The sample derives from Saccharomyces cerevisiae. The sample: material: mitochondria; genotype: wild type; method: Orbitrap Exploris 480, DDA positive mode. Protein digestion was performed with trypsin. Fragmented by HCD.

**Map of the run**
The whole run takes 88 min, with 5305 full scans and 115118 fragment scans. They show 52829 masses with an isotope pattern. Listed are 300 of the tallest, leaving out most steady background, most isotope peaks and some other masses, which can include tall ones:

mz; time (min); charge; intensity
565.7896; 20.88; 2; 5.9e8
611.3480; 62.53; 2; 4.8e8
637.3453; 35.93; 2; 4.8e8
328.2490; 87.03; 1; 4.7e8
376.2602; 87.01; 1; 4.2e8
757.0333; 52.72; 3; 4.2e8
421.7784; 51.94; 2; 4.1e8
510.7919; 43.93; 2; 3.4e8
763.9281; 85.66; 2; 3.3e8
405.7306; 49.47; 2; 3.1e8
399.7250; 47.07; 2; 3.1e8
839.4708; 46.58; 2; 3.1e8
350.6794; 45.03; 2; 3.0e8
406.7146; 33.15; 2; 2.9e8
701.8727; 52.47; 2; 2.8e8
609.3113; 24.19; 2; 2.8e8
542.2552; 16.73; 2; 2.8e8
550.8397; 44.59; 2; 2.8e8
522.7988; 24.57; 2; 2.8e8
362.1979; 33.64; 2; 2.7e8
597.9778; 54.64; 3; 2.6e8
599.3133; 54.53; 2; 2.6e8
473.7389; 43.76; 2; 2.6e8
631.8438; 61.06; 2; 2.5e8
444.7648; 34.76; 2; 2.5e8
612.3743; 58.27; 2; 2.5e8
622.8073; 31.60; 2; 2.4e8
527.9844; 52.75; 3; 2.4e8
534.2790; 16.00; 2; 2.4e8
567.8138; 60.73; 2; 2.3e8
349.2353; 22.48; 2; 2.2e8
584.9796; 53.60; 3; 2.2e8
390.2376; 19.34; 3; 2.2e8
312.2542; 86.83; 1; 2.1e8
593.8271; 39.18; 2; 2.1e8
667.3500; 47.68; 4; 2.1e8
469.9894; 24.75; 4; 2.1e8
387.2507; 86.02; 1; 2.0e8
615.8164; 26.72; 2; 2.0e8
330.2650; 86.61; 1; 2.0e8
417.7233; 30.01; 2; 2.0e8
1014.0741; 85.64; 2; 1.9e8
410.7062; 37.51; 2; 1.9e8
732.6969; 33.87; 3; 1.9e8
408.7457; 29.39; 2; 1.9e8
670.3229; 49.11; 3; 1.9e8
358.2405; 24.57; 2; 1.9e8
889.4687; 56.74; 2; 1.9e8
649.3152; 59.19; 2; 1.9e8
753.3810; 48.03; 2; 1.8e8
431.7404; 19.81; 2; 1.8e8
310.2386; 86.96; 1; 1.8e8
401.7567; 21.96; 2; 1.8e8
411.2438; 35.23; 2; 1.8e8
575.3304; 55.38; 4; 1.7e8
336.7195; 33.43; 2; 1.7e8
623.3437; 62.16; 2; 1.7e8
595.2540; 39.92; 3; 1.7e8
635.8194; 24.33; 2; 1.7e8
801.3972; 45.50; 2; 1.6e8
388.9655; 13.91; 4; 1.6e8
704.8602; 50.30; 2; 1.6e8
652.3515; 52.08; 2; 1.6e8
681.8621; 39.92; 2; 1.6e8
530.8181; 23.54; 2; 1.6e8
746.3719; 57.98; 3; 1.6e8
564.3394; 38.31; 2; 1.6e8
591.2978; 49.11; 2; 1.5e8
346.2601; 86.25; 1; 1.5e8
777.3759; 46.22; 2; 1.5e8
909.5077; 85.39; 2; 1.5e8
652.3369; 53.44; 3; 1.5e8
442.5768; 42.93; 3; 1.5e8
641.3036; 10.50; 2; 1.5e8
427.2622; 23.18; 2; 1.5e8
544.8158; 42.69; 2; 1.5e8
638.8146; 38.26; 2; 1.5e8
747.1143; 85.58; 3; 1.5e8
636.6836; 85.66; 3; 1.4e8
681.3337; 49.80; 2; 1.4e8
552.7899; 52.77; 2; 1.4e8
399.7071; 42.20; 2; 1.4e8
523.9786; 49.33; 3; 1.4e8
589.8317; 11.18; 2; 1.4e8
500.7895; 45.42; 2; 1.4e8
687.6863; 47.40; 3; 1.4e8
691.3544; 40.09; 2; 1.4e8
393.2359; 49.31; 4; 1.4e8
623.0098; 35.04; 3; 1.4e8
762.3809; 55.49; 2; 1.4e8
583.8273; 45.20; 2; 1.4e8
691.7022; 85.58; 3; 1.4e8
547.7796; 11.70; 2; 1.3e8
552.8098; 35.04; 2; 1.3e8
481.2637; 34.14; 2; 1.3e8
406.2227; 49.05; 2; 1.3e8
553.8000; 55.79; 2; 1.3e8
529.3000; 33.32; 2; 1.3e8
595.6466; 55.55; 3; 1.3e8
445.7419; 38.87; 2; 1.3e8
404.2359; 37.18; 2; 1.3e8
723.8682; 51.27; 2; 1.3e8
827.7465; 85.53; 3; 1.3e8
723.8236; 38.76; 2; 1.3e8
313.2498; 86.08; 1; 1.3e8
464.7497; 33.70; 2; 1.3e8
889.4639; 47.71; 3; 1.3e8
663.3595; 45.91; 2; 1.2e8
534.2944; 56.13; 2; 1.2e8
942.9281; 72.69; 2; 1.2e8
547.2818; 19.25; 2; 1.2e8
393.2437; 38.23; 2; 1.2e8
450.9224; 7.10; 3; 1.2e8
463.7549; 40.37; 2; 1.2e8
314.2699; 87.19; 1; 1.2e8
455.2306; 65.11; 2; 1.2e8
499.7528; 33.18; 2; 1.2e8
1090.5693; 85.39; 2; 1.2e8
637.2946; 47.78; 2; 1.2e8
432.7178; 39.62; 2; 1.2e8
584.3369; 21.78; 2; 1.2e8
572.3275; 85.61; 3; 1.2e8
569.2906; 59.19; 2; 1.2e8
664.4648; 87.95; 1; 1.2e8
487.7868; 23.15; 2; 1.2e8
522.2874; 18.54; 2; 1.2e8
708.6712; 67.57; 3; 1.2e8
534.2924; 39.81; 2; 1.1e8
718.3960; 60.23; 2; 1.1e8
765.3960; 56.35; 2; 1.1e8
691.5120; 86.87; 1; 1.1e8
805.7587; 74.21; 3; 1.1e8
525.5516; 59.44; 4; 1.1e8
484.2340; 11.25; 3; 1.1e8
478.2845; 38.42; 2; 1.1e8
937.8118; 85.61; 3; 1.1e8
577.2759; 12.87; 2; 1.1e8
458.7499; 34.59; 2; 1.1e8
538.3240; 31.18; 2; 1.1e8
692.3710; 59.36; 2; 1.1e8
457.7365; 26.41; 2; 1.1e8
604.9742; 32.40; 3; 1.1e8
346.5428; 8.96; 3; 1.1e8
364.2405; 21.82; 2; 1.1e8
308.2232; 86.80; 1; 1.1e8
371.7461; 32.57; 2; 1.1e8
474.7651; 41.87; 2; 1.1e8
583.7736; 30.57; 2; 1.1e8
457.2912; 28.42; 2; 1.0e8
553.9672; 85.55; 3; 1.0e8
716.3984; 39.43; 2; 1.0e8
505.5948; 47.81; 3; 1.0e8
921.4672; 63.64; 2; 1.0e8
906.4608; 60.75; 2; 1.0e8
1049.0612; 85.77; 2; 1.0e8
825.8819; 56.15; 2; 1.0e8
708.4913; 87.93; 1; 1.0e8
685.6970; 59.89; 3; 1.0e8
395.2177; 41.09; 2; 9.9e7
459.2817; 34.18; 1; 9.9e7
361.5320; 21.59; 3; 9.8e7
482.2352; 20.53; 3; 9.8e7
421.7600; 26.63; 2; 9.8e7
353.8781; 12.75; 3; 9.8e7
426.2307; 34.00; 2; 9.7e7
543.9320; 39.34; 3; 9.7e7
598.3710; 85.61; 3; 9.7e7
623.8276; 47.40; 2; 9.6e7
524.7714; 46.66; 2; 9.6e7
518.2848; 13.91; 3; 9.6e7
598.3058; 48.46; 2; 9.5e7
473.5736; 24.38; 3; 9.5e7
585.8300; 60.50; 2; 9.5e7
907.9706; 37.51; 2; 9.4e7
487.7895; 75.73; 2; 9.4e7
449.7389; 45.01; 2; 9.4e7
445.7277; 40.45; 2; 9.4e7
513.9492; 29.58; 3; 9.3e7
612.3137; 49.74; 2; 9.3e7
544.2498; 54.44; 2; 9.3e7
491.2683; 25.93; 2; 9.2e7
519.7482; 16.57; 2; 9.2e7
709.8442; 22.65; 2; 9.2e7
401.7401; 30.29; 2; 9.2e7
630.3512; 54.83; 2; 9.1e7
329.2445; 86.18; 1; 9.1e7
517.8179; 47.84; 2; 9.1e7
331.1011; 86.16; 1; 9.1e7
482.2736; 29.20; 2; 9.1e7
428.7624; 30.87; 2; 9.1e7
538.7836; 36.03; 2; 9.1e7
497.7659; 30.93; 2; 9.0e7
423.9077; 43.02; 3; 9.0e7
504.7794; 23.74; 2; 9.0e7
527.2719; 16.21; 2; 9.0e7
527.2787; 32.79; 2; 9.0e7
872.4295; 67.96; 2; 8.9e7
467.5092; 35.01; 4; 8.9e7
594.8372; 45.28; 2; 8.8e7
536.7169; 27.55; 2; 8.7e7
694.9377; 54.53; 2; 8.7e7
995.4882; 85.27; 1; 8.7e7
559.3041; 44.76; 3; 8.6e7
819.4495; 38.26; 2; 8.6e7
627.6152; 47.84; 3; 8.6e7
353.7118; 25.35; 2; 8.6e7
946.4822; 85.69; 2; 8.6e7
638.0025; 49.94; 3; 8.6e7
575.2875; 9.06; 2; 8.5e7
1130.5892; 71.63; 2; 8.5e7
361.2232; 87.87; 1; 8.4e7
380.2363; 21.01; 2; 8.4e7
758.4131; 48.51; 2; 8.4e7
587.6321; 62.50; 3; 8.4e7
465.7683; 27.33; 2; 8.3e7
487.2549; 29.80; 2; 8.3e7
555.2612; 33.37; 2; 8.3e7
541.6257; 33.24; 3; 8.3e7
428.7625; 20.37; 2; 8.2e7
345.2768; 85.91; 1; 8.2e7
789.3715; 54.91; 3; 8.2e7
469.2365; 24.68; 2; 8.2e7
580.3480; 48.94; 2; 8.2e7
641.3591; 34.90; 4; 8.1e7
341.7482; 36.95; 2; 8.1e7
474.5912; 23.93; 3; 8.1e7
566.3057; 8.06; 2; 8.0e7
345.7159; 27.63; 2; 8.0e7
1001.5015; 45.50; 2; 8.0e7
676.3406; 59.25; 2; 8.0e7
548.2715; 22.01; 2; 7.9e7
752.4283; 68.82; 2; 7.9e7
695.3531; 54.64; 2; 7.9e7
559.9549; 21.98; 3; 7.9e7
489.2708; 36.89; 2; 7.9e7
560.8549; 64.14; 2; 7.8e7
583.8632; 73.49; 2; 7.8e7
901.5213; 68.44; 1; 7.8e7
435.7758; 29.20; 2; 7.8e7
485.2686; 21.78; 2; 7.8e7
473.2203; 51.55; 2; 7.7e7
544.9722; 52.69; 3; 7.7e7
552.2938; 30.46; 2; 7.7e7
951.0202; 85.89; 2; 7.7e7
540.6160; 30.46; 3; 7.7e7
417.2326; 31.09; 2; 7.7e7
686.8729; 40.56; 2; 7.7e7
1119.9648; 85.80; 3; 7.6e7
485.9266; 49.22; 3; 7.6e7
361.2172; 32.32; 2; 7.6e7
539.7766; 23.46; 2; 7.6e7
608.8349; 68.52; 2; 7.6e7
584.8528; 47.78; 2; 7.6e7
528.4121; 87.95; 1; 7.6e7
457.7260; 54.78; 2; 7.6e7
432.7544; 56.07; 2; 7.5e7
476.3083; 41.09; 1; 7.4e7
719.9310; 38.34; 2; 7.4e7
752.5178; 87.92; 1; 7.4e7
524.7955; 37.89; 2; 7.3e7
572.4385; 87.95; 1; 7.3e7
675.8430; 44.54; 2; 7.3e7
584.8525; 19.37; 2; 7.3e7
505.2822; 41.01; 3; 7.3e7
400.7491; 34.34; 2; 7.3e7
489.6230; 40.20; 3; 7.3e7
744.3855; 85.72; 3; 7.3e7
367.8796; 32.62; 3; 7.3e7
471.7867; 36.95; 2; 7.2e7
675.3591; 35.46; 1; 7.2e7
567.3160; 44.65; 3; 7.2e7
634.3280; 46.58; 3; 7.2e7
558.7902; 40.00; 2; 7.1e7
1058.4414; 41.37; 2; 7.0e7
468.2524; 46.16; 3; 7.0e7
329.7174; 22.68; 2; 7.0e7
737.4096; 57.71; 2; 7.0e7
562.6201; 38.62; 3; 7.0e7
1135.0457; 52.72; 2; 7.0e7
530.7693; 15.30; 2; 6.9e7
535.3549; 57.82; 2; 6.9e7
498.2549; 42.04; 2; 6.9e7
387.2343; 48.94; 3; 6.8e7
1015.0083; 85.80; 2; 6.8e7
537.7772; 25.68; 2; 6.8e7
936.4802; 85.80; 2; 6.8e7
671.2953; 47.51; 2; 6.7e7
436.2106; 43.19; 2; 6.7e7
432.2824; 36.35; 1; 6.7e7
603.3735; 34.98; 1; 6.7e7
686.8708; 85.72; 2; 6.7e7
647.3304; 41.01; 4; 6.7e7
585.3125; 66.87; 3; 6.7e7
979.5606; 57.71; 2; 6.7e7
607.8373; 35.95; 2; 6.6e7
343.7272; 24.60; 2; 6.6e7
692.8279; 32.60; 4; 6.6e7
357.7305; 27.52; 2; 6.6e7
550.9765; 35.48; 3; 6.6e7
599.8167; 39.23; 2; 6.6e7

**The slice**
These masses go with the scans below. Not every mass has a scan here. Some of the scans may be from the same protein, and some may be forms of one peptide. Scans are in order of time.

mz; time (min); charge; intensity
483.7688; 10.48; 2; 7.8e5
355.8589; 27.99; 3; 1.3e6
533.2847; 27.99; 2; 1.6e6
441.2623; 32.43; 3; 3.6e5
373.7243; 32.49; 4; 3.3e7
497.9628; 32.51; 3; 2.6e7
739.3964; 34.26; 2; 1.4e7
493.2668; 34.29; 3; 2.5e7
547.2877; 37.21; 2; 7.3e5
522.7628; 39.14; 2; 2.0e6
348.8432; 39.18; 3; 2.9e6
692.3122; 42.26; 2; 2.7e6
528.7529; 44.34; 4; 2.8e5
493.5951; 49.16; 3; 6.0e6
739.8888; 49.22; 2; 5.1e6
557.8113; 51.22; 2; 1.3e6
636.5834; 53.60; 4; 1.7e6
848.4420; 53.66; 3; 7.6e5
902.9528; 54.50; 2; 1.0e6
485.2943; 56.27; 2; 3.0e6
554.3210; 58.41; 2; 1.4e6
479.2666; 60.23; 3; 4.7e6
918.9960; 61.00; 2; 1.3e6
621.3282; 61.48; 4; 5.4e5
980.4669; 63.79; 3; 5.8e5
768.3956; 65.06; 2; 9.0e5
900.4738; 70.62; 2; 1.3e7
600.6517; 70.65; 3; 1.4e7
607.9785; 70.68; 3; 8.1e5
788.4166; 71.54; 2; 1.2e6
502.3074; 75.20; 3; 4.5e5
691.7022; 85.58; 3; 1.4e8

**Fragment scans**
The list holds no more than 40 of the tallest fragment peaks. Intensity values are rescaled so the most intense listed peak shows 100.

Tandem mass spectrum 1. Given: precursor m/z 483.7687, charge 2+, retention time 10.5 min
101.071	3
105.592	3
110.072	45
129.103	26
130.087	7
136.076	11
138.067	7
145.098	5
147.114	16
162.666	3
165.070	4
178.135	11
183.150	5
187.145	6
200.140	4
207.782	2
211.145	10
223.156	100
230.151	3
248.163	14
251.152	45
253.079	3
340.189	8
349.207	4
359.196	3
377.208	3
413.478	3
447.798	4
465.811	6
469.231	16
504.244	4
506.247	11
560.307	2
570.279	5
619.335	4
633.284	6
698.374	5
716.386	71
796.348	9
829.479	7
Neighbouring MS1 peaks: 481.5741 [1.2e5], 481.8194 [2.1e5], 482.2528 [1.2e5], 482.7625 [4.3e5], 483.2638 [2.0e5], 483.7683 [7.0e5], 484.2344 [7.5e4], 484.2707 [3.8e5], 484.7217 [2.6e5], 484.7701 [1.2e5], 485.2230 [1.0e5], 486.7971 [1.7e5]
Matched peaks: H immonium 110.072, y(1)-H2O 129.103, y(1)-NH3 130.087, y(1) 147.114, IP-CO internal 183.150, IP internal 211.145, a(2) 223.156, y(2)-H2O 230.151, y(2) 248.163, b(2) 251.152, PLE internal 340.189, y(3)-H2O 359.196, y(3) 377.208, PLEE internal 469.231, y(4) 506.247, PLEET internal 570.279, y(5) 619.335, y(6)-H2O 698.374, y(6) 716.386, y(7) 829.479
Possible peptides:
  HIPLEETK (0.99)

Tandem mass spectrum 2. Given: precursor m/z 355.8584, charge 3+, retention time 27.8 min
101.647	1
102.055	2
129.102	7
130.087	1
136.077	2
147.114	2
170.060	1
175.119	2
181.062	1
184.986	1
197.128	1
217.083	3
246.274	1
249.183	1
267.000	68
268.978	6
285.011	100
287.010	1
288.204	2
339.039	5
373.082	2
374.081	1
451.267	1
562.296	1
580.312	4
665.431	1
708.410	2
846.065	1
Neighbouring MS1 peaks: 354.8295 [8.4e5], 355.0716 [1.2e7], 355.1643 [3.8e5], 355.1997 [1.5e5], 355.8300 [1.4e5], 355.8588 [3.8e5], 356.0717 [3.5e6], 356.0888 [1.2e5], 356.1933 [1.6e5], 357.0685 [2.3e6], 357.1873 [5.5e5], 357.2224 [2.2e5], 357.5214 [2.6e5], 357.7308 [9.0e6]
Matched peaks: E immonium 102.055, Y immonium 136.077, y(1) 175.119, a(2) 217.083, y(2) 288.204, y(3) 451.267, y(4)-H2O 562.296, y(4) 580.312, y(5) 708.410
Possible peptides:
  DEIKEYLR (0.90)

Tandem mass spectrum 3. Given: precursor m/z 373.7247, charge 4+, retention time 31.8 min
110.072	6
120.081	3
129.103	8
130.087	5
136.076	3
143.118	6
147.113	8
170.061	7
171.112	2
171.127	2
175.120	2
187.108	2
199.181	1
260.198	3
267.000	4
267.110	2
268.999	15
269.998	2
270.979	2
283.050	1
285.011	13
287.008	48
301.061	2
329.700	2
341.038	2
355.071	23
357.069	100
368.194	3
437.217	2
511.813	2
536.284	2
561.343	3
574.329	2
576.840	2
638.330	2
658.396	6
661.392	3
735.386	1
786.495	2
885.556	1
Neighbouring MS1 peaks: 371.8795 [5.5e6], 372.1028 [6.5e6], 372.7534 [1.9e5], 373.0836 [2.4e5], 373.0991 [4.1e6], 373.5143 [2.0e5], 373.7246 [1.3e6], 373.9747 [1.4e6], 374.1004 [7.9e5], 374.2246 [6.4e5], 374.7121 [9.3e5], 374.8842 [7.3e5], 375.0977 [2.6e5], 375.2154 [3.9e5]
Matched peaks: H immonium 110.072, F immonium 120.081, y(1)-H2O 129.103, y(1)-NH3 130.087, a(2) 143.118, y(1) 147.113, b(2) 171.112, y(2) 260.198, y(6)²⁺ 329.700, y(9)²⁺ 511.813, y(5) 561.343, y(6) 658.396, y(12)²⁺ 661.392, y(7) 786.495, y(8) 885.556
Possible peptides:
  VAGIEHVKPPGFIK (0.99)

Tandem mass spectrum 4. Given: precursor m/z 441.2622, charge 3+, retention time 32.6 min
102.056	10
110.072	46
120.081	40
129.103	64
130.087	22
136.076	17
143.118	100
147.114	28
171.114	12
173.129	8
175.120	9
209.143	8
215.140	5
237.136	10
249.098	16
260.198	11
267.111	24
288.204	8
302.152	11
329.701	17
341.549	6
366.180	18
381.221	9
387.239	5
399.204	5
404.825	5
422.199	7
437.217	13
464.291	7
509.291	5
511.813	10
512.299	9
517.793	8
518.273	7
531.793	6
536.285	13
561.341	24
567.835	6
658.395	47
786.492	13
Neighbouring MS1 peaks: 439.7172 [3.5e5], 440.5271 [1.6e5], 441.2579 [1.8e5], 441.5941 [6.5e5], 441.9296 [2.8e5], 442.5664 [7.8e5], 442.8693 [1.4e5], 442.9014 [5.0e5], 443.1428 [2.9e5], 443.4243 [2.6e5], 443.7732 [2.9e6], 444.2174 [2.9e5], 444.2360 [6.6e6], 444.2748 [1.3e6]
Relative to scan 3, this peptide measures about 170.10 Da lighter. Shared peaks include that scan's y(1), y(2), y(5), y(6), y(6)²⁺, y(7) and y(9)²⁺.
Matched peaks: E immonium 102.056, H immonium 110.072, F immonium 120.081, y(1)-H2O 129.103, y(1)-NH3 130.087, a(2) 143.118, y(1) 147.114, b(2) 171.114, HV-CO internal 209.143, HV internal 237.136, EH-H2O internal 249.098, y(2) 260.198, EH internal 267.111, PGF internal 302.152, y(6)²⁺ 329.701, EHV internal 366.180, b(7)²⁺ 381.221, PPGF internal 399.204, b(4) 437.217, y(4) 464.291, y(9)²⁺ 511.813, b(5)-H2O 518.273, b(10)²⁺ 531.793, b(5) 536.285, y(5) 561.341, y(6) 658.395, y(7) 786.492
Possible peptides:
  GIEHVKPPGFIK (0.99)

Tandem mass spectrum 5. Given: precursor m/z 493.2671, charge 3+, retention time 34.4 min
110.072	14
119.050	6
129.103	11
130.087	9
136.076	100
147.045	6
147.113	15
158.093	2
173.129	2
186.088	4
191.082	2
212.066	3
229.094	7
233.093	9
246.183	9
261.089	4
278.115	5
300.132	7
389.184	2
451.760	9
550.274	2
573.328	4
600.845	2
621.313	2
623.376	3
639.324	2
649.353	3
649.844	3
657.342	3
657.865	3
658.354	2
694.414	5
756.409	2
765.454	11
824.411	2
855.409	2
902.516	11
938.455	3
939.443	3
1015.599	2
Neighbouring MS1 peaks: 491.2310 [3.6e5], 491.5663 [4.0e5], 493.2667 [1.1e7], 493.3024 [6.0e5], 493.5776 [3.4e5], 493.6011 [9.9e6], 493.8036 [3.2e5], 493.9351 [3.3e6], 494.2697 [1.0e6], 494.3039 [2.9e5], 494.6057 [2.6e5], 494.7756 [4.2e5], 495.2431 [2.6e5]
Matched peaks: H immonium 110.072, y(1)-H2O 129.103, y(1)-NH3 130.087, Y immonium 136.076, y(1) 147.113, NA-CO internal 158.093, NA internal 186.088, NN internal 229.094, y(2) 246.183, b(2)-NH3 261.089, b(2) 278.115, NNA internal 300.132, y(8)²⁺ 451.760, y(11)²⁺ 600.845, y(5) 623.376, y(12)-NH3²⁺ 649.353, b(12)-H2O²⁺ 657.342, y(12)²⁺ 657.865, y(6) 694.414, y(7) 765.454, b(8) 855.409, y(8) 902.516, y(9) 1015.599
Possible peptides:
  YNNAIHAAYTIVK (0.99)

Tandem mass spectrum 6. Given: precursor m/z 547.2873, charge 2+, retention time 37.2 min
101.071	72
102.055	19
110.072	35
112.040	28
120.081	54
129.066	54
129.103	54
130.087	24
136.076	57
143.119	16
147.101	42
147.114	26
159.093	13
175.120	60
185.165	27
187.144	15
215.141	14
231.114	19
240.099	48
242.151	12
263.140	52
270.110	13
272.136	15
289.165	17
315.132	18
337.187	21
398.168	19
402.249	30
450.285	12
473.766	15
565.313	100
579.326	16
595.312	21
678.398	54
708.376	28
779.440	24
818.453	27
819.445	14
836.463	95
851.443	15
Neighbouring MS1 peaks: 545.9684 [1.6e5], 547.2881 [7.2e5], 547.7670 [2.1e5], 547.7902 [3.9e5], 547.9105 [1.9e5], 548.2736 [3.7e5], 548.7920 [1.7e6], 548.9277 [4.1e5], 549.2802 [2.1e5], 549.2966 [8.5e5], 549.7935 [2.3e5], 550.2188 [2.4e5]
Matched peaks: Q immonium 101.071, a(1) 102.055, Y immonium 136.076, y(1) 175.120, TL-CO internal 187.144, TL internal 215.141, b(2)-H2O 240.099, y(2)-NH3 272.136, y(2) 289.165, b(3) 315.132, b(4)-H2O 398.168, y(3) 402.249, y(8)-H2O²⁺ 473.766, y(4) 565.313, y(5) 678.398, y(6) 779.440, y(7)-H2O 818.453, y(7)-NH3 819.445, y(7) 836.463
Possible peptides:
  [Acetyl]-SQGTLYINR (0.99)

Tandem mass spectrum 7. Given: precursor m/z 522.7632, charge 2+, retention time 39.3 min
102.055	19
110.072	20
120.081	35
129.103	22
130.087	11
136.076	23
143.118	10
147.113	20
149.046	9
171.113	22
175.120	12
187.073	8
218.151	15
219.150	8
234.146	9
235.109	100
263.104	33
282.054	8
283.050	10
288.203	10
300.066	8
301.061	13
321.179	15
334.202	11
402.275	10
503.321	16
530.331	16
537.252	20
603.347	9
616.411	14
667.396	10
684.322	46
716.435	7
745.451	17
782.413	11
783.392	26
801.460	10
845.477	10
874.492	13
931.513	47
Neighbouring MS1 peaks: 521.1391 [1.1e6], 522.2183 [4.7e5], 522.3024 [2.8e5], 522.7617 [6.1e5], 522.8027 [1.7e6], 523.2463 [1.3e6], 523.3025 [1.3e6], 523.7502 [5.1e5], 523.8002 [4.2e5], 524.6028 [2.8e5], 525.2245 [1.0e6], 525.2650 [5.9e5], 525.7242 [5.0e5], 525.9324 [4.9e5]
Matched peaks: E immonium 102.055, H immonium 110.072, F immonium 120.081, y(1) 175.120, a(2) 235.109, b(2) 263.104, y(2) 288.203, y(5)²⁺ 334.202, y(4) 530.331, y(5) 667.396, y(6) 782.413
Possible peptides:
  DFDHLELR (0.99)
Apparently also in the isolation window: LGEELTAIAK [z=2] - y(1) 147.113, b(2) 171.113, y(2) 218.151, y(4) 402.275, y(5) 503.321, y(7) 745.451, y(8) 874.492, y(9) 931.513

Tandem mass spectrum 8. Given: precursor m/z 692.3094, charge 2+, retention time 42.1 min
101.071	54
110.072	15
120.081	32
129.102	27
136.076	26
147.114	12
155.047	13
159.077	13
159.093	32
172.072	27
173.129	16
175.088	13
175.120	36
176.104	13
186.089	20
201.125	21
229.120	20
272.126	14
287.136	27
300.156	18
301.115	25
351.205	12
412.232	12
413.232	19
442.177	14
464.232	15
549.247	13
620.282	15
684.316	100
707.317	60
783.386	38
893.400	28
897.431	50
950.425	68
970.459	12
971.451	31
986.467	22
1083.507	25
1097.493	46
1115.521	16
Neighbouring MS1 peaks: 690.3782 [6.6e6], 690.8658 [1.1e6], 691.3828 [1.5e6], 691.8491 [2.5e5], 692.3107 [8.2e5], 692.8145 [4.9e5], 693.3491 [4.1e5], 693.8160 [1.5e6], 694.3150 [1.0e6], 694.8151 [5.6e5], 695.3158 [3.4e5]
Matched peaks: Y immonium 136.076, b(2)-NH3 155.047, W immonium 159.093, b(2) 172.072, y(1) 175.120, b(3) 301.115, y(4) 464.232, y(6) 684.316, y(7) 783.386, y(8) 897.431, y(9) 1083.507
Possible peptides:
  GNEWNVGYTGMR (0.98)

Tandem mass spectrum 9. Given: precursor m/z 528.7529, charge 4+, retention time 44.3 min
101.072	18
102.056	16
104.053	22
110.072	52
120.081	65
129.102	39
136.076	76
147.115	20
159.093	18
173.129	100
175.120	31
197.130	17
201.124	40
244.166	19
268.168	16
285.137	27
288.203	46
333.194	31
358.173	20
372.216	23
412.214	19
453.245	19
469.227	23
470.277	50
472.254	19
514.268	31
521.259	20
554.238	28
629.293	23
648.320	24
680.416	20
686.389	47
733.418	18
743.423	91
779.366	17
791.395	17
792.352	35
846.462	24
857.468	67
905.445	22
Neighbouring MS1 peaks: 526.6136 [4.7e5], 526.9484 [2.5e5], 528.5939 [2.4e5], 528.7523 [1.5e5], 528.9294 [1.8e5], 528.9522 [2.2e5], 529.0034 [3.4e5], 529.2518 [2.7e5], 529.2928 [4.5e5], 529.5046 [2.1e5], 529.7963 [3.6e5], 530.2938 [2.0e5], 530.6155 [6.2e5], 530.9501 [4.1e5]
Matched peaks: M immonium 104.053, H immonium 110.072, Y immonium 136.076, y(1) 175.120, y(3) 469.227, y(9)²⁺ 554.238, b(5) 648.320, b(6) 779.366
Possible peptides:
  LYHYAMLLSNDNAHMYR (0.90)

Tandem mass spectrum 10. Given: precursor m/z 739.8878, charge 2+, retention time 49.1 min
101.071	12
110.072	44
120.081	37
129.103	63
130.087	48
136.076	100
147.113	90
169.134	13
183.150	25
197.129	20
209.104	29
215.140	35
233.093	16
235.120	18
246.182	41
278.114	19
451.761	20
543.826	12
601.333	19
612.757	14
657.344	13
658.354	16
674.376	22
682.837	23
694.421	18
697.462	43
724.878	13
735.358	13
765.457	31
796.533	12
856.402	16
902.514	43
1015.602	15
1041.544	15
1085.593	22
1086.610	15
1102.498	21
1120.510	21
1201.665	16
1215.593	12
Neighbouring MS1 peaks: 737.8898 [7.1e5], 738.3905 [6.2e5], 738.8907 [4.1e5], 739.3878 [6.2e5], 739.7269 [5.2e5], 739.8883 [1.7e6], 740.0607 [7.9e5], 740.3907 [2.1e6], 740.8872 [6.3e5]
Relative to scan 5, the neutral mass is about 0.98 Da heavier. Recurring here: scan 5's b(2), y(1), y(2), y(6), y(7), y(8), y(8)²⁺ and y(9). Moved by the same mass, divided by the ion's charge: that scan's b(8) to 856.402, y(11)²⁺ to 601.333, y(12)²⁺ to 658.354.
Matched peaks: H immonium 110.072, y(1)-H2O 129.103, y(1)-NH3 130.087, Y immonium 136.076, y(1) 147.113, TI-H2O internal 197.129, HA internal 209.104, TI internal 215.140, y(2) 246.182, b(2) 278.114, y(8)²⁺ 451.761, y(10)²⁺ 543.826, y(11)²⁺ 601.333, y(12)²⁺ 658.354, y(6) 694.421, y(7) 765.457, b(8) 856.402, y(8) 902.514, y(9) 1015.602, b(10)-H2O 1102.498, b(10) 1120.510, y(11) 1201.665, b(11)-H2O 1215.593
Possible peptides:
  YNN[Deamidated]AIHAAYTIVK (0.99)

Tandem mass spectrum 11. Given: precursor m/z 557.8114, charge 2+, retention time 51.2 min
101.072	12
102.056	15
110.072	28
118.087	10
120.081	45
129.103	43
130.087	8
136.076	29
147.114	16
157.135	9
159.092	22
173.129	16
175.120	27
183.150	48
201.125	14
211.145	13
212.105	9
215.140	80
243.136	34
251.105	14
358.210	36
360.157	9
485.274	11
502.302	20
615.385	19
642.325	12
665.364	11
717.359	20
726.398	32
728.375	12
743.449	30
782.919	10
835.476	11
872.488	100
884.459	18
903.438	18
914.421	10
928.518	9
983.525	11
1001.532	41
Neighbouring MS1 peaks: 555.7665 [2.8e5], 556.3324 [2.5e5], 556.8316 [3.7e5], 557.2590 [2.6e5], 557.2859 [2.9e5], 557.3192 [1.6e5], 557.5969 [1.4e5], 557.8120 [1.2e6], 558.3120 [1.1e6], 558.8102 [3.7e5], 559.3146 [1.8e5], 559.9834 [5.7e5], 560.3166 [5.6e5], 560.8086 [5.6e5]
Matched peaks: Q immonium 101.072, E immonium 102.056, y(1) 118.087, a(2) 215.140, b(2) 243.136, y(4)-NH3 485.274, y(4) 502.302, y(5) 615.385, y(6) 743.449, y(7) 872.488, b(7) 884.459, y(8)-H2O 983.525, y(8) 1001.532
Possible peptides:
  LEEQLRDLV (0.99)

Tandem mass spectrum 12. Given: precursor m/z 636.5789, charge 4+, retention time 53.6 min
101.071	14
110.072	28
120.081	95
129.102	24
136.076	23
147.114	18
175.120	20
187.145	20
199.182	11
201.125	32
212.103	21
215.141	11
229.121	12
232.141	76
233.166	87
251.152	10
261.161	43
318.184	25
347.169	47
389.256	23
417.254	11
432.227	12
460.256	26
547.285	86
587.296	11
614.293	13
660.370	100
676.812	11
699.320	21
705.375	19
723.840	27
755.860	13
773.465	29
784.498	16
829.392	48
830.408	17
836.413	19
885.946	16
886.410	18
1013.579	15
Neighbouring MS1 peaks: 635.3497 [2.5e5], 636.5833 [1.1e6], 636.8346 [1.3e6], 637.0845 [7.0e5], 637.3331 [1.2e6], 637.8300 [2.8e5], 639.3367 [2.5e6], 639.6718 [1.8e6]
Matched peaks: H immonium 110.072, F immonium 120.081, y(1) 175.120, TL-CO internal 187.145, LS internal 201.125, NP internal 212.103, TL internal 215.141, IN[Deamidated] internal 229.121, y(2) 232.141, a(2) 233.166, LH internal 251.152, b(2) 261.161, b(3) 318.184, y(3) 347.169, b(4) 432.227, y(4) 460.256, y(5) 547.285, y(6) 660.370, b(13)²⁺ 723.840, y(7) 773.465, b(15)²⁺ 829.392, b(16)²⁺ 885.946
Possible peptides:
  FLGNPATLHHEDNPNLLLSIN[Deamidated]GR (0.90)

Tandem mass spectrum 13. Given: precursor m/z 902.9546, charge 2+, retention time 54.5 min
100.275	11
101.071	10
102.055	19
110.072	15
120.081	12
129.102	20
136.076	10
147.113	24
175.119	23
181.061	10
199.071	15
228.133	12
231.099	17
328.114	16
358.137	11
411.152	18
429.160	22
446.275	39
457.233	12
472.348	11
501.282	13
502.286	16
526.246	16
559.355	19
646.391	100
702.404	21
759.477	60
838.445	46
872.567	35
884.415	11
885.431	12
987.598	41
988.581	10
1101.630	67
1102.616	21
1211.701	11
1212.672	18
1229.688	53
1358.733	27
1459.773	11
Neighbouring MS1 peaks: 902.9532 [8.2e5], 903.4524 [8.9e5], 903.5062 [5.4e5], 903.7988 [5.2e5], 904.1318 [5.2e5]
Matched peaks: Q immonium 101.071, a(1) 102.055, y(1) 175.119, b(2)-H2O 199.071, ET internal 231.099, b(3)-H2O 328.114, QND internal 358.137, b(4)-H2O 429.160, y(4) 446.275, y(5) 559.355, y(6) 646.391, y(7) 759.477, y(15)²⁺ 838.445, y(8) 872.567, y(9) 987.598, y(10) 1101.630, y(11)-NH3 1212.672, y(11) 1229.688, y(12) 1358.733, y(13) 1459.773
Possible peptides:
  ESETEQNDIISLGTIR (0.99)

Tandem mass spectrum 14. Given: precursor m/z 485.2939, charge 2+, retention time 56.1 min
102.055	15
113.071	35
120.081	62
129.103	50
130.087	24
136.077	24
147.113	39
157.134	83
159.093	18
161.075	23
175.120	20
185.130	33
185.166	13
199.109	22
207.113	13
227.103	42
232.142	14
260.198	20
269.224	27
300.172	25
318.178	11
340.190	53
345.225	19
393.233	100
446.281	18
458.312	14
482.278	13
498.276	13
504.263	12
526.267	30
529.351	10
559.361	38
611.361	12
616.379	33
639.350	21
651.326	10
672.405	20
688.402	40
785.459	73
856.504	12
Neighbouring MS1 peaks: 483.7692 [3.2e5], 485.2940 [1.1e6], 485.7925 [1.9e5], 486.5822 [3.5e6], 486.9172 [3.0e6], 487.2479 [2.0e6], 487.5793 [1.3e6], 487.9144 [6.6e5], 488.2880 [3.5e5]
Matched peaks: E immonium 102.055, y(1)-H2O 129.103, y(1)-NH3 130.087, y(1) 147.113, a(2) 157.134, W immonium 159.093, b(2) 185.130, PE-CO internal 199.109, PE internal 227.103, y(2) 260.198, LW internal 300.172, PEL internal 340.190, y(6)²⁺ 393.233, y(3) 446.281, PELW internal 526.267, y(4) 559.361, PELWL internal 639.350, y(5) 688.402, y(6) 785.459, y(7) 856.504
Possible peptides:
  IAPELWLK (0.99)

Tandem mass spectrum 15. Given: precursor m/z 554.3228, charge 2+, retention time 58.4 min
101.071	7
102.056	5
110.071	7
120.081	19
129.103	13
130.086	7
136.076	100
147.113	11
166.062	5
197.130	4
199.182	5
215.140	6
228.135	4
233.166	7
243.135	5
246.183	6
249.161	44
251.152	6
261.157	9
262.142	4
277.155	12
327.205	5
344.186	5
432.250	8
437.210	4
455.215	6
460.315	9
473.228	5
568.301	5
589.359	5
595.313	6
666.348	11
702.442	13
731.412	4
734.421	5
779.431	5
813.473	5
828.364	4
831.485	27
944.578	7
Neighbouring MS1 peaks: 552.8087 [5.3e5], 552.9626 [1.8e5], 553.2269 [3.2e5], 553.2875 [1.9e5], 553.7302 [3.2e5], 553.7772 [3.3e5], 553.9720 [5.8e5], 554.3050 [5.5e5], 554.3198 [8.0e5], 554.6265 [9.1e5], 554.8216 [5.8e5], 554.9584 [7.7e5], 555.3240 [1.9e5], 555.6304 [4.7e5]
Matched peaks: E immonium 102.056, y(1)-H2O 129.103, y(1)-NH3 130.086, Y immonium 136.076, y(1) 147.113, TL-H2O internal 197.130, TL internal 215.140, LE internal 243.135, y(2) 246.183, a(2) 249.161, b(2) 277.155, IET internal 344.186, y(4) 460.315, EIET internal 473.228, y(5) 589.359, y(6) 702.442, y(7)-H2O 813.473, y(7) 831.485, y(8) 944.578
Possible peptides:
  YLEIETLVK (0.99)

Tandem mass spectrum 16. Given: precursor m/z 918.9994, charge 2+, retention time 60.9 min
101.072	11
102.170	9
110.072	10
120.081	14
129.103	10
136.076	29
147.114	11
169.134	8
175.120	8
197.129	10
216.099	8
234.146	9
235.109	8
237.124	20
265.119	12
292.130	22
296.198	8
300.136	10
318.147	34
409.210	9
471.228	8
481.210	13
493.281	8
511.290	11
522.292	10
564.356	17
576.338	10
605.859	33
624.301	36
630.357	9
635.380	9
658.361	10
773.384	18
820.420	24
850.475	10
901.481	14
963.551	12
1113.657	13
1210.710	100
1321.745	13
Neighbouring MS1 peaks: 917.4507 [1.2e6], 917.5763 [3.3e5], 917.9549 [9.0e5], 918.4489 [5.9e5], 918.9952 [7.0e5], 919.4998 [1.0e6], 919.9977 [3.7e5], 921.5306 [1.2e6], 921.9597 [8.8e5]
Matched peaks: Q immonium 101.072, F immonium 120.081, y(1)-H2O 129.103, Y immonium 136.076, y(1) 147.114, PV-CO internal 169.134, PV internal 197.129, TN internal 216.099, b(2) 235.109, TY-CO internal 237.124, TY internal 265.119, YQ internal 292.130, PVV internal 296.198, b(3)-H2O 318.147, b(4)-H2O 481.210, PPVVE internal 522.292, y(5) 576.338, y(11)²⁺ 605.859, PPVVEI internal 635.380, y(10) 1113.657, y(11) 1210.710, y(12)-NH3 1321.745
Possible peptides:
  FSTYQPPVVEITNITK (0.90)

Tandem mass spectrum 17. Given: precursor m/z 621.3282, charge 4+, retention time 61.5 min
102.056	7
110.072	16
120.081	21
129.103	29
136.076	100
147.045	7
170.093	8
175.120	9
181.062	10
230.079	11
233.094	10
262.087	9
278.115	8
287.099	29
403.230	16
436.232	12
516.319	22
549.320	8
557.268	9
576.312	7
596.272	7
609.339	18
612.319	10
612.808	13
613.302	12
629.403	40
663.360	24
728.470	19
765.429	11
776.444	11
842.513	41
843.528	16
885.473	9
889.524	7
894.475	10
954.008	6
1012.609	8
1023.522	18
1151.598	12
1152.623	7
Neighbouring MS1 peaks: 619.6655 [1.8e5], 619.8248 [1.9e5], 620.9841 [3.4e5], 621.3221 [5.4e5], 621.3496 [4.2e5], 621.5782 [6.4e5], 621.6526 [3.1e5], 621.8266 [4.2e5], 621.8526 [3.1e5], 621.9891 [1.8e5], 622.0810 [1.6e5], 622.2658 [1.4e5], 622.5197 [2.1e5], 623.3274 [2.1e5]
Relative to scan 5, this peptide measures about 1004.50 Da heavier. Recurring here: that scan's b(2). Moved by the same mass, divided by the ion's charge: that scan's y(1) to 1151.598 (y(10) here), y(8)²⁺ to 954.008 (y(17)²⁺ here).
Matched peaks: E immonium 102.056, H immonium 110.072, Y immonium 136.076, y(1) 175.120, b(2) 278.115, NAIH internal 436.232, y(10)²⁺ 576.312, y(5) 609.339, y(7) 765.429, y(16)²⁺ 885.473, y(8) 894.475, y(17)²⁺ 954.008, y(9) 1023.522, y(10) 1151.598
Possible peptides:
  YNNAIHAAYTIVKEEGVSALYR (0.90)

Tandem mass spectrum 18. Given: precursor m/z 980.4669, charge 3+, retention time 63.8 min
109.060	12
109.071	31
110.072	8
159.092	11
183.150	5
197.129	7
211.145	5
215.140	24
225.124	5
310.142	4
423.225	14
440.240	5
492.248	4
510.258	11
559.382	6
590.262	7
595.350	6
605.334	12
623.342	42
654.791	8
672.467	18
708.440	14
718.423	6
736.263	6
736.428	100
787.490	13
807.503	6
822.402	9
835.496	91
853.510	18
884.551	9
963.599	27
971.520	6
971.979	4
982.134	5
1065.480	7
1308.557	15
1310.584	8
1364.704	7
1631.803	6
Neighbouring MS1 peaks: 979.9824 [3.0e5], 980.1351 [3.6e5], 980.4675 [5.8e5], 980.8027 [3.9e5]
Matched peaks: no ion series assigned
Possible peptides: unassigned

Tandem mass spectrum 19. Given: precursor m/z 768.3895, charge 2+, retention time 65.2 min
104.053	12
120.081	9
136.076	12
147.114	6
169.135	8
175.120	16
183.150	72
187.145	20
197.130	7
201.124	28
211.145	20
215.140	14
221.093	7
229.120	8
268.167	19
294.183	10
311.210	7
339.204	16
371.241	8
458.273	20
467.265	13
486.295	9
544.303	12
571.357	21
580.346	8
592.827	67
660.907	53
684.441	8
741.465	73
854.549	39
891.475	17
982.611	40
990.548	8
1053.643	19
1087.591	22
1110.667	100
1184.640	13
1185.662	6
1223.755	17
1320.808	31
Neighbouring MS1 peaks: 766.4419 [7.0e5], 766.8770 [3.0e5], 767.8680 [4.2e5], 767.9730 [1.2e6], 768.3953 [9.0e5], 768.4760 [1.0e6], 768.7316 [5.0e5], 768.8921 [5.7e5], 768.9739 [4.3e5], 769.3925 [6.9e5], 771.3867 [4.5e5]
Matched peaks: M immonium 104.053, F immonium 120.081, Y immonium 136.076, y(1) 175.120, b(2) 221.093, PPV internal 294.183, y(11)²⁺ 544.303, y(12)²⁺ 592.827, y(9) 891.475, y(10) 990.548, y(11) 1087.591, y(12) 1184.640
Possible peptides:
  YGMPPVGGFGLGIDR (0.90)
Apparently also in the isolation window: LTPIGAQLGIISPVR [z=2] - b(2) 215.140, y(3) 371.241, y(4) 458.273, y(5) 571.357, y(6) 684.441, y(7) 741.465, y(8) 854.549, y(9) 982.611, y(10) 1053.643, y(11) 1110.667, y(12) 1223.755, y(13) 1320.808

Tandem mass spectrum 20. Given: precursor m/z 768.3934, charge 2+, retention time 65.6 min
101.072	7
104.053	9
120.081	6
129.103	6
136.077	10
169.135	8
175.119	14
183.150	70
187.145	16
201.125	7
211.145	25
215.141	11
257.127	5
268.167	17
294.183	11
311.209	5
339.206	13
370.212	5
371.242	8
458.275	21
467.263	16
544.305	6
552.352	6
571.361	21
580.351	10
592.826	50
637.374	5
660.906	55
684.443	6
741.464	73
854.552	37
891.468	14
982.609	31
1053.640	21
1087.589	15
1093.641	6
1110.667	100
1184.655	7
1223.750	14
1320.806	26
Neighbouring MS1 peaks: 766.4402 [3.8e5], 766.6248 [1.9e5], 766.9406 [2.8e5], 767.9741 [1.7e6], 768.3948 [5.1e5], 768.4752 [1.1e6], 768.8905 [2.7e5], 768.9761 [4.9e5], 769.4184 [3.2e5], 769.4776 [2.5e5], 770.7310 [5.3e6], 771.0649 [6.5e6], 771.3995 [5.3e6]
Same precursor as scan 19 and at about the same time. The peaks in common include that scan's y(1), y(9), y(11), y(11)²⁺, y(12) and y(12)²⁺.
Matched peaks: M immonium 104.053, F immonium 120.081, Y immonium 136.077, y(1) 175.119, y(11)²⁺ 544.305, y(12)²⁺ 592.826, y(9) 891.468, y(11) 1087.589, y(12) 1184.655
Possible peptides:
  YGMPPVGGFGLGIDR (0.90)
Apparently also in the isolation window: LTPIGAQLGIISPVR [z=2] - b(2) 215.141, y(3) 371.242, y(4) 458.275, y(5) 571.361, y(6) 684.443, y(7) 741.464, y(8) 854.552, y(9) 982.609, y(10) 1053.640, y(11) 1110.667, y(12) 1223.750, y(13) 1320.806

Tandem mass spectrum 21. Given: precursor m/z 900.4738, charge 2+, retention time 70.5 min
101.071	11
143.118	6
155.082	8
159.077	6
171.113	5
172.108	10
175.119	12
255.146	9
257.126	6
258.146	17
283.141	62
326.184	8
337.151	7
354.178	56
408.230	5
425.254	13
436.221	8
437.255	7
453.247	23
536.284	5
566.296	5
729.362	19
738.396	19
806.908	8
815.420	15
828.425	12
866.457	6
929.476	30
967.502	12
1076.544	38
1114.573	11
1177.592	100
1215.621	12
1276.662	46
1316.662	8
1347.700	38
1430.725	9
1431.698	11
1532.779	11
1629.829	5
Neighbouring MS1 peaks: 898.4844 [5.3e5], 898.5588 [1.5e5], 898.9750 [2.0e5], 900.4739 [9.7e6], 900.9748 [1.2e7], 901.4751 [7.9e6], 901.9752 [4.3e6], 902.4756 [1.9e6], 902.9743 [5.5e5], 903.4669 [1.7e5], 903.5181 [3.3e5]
Matched peaks: Q immonium 101.071, a(2) 143.118, PG internal 155.082, b(2) 171.113, y(1) 175.119, GQA internal 257.126, PGQ internal 283.141, APGQ internal 354.178, a(5) 425.254, b(5)-NH3 436.221, y(3) 437.255, b(5) 453.247, y(4) 566.296, y(5) 729.362, y(14)-NH3²⁺ 806.908, y(14)²⁺ 815.420, y(6) 828.425, y(7) 929.476, y(8) 1076.544, y(9) 1177.592, y(10) 1276.662, y(11) 1347.700, y(13) 1532.779, y(14) 1629.829
Possible peptides:
  VAPGQAVTFTVYEYVR (0.99)

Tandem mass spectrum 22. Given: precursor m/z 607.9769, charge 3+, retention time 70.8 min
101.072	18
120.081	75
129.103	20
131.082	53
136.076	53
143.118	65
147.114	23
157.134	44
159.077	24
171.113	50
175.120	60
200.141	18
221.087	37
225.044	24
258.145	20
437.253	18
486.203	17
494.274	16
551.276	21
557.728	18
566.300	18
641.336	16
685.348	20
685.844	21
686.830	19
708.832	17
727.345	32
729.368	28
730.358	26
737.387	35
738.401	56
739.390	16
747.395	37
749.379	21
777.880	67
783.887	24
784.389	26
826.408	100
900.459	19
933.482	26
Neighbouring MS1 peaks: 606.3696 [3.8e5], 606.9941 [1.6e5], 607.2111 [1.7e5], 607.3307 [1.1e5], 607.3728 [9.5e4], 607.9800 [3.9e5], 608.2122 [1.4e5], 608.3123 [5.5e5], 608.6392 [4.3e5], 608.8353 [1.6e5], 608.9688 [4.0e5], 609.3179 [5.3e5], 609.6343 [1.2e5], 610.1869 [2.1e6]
Matched peaks: no ion series assigned
Possible peptides: no peptide assigned

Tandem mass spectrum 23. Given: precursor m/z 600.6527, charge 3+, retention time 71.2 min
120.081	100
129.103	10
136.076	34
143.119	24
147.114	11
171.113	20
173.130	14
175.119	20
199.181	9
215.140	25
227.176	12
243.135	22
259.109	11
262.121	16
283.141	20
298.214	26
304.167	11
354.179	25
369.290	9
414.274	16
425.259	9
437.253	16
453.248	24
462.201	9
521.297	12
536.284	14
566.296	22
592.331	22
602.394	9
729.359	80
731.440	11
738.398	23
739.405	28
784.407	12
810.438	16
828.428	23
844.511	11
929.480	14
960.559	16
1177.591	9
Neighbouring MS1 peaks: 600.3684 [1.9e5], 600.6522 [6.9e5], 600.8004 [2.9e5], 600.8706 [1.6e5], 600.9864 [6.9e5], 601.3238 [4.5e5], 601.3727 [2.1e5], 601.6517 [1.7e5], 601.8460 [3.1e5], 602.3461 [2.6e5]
The same neutral mass as scan 21, at another charge. The peaks in common include scan 21's b(5), y(1), y(3), y(4), y(5), y(6), y(7) and y(9).
Matched peaks: F immonium 120.081, Y immonium 136.076, a(2) 143.119, b(2) 171.113, y(1) 175.119, PGQ internal 283.141, APGQ internal 354.179, y(3) 437.253, b(5) 453.248, y(4) 566.296, y(5) 729.359, y(6) 828.428, y(7) 929.480, y(9) 1177.591
Possible peptides:
  VAPGQAVTFTVYEYVR (0.99)

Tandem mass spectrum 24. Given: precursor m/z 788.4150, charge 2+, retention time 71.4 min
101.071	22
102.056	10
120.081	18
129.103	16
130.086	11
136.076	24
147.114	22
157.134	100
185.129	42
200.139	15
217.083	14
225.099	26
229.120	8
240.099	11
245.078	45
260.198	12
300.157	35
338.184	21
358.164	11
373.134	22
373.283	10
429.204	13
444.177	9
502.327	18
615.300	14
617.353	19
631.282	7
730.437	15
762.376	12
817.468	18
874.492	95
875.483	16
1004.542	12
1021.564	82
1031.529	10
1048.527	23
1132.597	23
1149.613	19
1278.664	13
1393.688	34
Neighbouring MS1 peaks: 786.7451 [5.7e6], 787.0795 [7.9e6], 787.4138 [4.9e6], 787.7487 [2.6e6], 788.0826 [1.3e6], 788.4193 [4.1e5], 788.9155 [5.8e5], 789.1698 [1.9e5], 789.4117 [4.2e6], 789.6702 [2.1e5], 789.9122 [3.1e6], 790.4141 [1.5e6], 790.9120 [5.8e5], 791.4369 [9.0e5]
Matched peaks: a(1) 101.071, E immonium 102.056, y(1)-H2O 129.103, y(1)-NH3 130.086, y(1) 147.114, b(2)-H2O 240.099, y(2) 260.198, y(3) 373.283, y(4) 502.327, y(5) 617.353, y(8)-H2O 1031.529
Possible peptides:
  QERIEM[Oxidation]RDELLK (0.90)

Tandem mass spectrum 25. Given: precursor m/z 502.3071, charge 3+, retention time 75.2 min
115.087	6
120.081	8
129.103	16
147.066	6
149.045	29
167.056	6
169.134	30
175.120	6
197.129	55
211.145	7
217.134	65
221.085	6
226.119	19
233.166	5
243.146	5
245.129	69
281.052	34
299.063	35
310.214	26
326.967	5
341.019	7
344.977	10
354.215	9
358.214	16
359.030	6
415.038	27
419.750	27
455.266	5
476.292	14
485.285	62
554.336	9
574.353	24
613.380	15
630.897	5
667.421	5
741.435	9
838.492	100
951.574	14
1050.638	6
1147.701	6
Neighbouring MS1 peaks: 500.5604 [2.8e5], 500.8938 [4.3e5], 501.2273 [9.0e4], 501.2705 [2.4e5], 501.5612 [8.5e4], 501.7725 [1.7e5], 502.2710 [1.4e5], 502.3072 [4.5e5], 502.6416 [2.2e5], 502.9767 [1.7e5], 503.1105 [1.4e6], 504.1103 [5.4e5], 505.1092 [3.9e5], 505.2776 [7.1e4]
Matched peaks: no ion series assigned
Possible peptides: unidentified

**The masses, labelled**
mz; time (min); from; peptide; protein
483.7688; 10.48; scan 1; HIPLEETK; MTC3
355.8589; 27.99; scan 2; DEIKEYLR; MTC3
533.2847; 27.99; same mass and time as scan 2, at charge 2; DEIKEYLR; MTC3
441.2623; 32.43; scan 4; GIEHVKPPGFIK; SFC1
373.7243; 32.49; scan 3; VAGIEHVKPPGFIK; SFC1
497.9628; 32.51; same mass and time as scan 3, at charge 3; VAGIEHVKPPGFIK; SFC1
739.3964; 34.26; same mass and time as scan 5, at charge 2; YNNAIHAAYTIVK; SFC1
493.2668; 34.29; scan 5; YNNAIHAAYTIVK; SFC1
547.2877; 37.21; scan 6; [Acetyl]-SQGTLYINR; TEF4
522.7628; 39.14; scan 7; DFDHLELR; MSK1
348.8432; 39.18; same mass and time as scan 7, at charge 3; DFDHLELR; MSK1
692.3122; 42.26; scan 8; GNEWNVGYTGMR; MTC3
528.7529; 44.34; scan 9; LYHYAMLLSNDNAHMYR; PXP2
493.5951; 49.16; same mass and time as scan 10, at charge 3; YNN[Deamidated]AIHAAYTIVK; SFC1
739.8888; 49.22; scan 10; YNN[Deamidated]AIHAAYTIVK; SFC1
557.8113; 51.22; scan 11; LEEQLRDLV; MTC3
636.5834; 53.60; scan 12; FLGNPATLHHEDNPNLLLSIN[Deamidated]GR; MSK1
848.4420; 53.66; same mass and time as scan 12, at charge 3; FLGNPATLHHEDNPNLLLSIN[Deamidated]GR; MSK1
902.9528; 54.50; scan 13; ESETEQNDIISLGTIR; MMT1
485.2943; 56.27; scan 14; IAPELWLK; MSK1
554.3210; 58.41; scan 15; YLEIETLVK; MMT1
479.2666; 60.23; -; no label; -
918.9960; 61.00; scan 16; FSTYQPPVVEITNITK; MTC3
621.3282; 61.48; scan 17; YNNAIHAAYTIVKEEGVSALYR; SFC1
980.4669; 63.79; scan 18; no label; -
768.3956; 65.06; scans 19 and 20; YGMPPVGGFGLGIDR; MSK1
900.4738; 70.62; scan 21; VAPGQAVTFTVYEYVR; SFC1
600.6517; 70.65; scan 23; VAPGQAVTFTVYEYVR; SFC1
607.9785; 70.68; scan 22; no label; -
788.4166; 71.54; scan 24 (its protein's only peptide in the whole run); QERIEM[Oxidation]RDELLK; PDR11 (rests on one peptide)
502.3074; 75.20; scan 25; no label; -
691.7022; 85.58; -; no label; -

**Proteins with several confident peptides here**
- Scans 1, 2, 8, 11 and 16: 5 peptides of Maintenance of telomere capping protein 3, mitochondrial (MTC3, P53077). These scans cover residues 15-30, 41-48, 57-64, 80-91 and 115-123 of its 123 residues.
- Scans 3, 4, 5, 10, 17, 21 and 23: 5 peptides of Succinate/fumarate mitochondrial transporter (SFC1, P33303). These scans cover residues 44-57, 155-176 and 286-301 of its 322 residues.
- Scans 7, 12, 14, 19 and 20: 4 peptides of Lysine--tRNA ligase, mitochondrial (MSK1, P32048). These scans cover residues 84-106, 272-287 and 536-550 of its 576 residues.
- Scans 13 and 15: 2 peptides of Mitochondrial metal transporter 1 (MMT1, Q03218). These scans cover residues 95-110 and 392-400 of its 510 residues.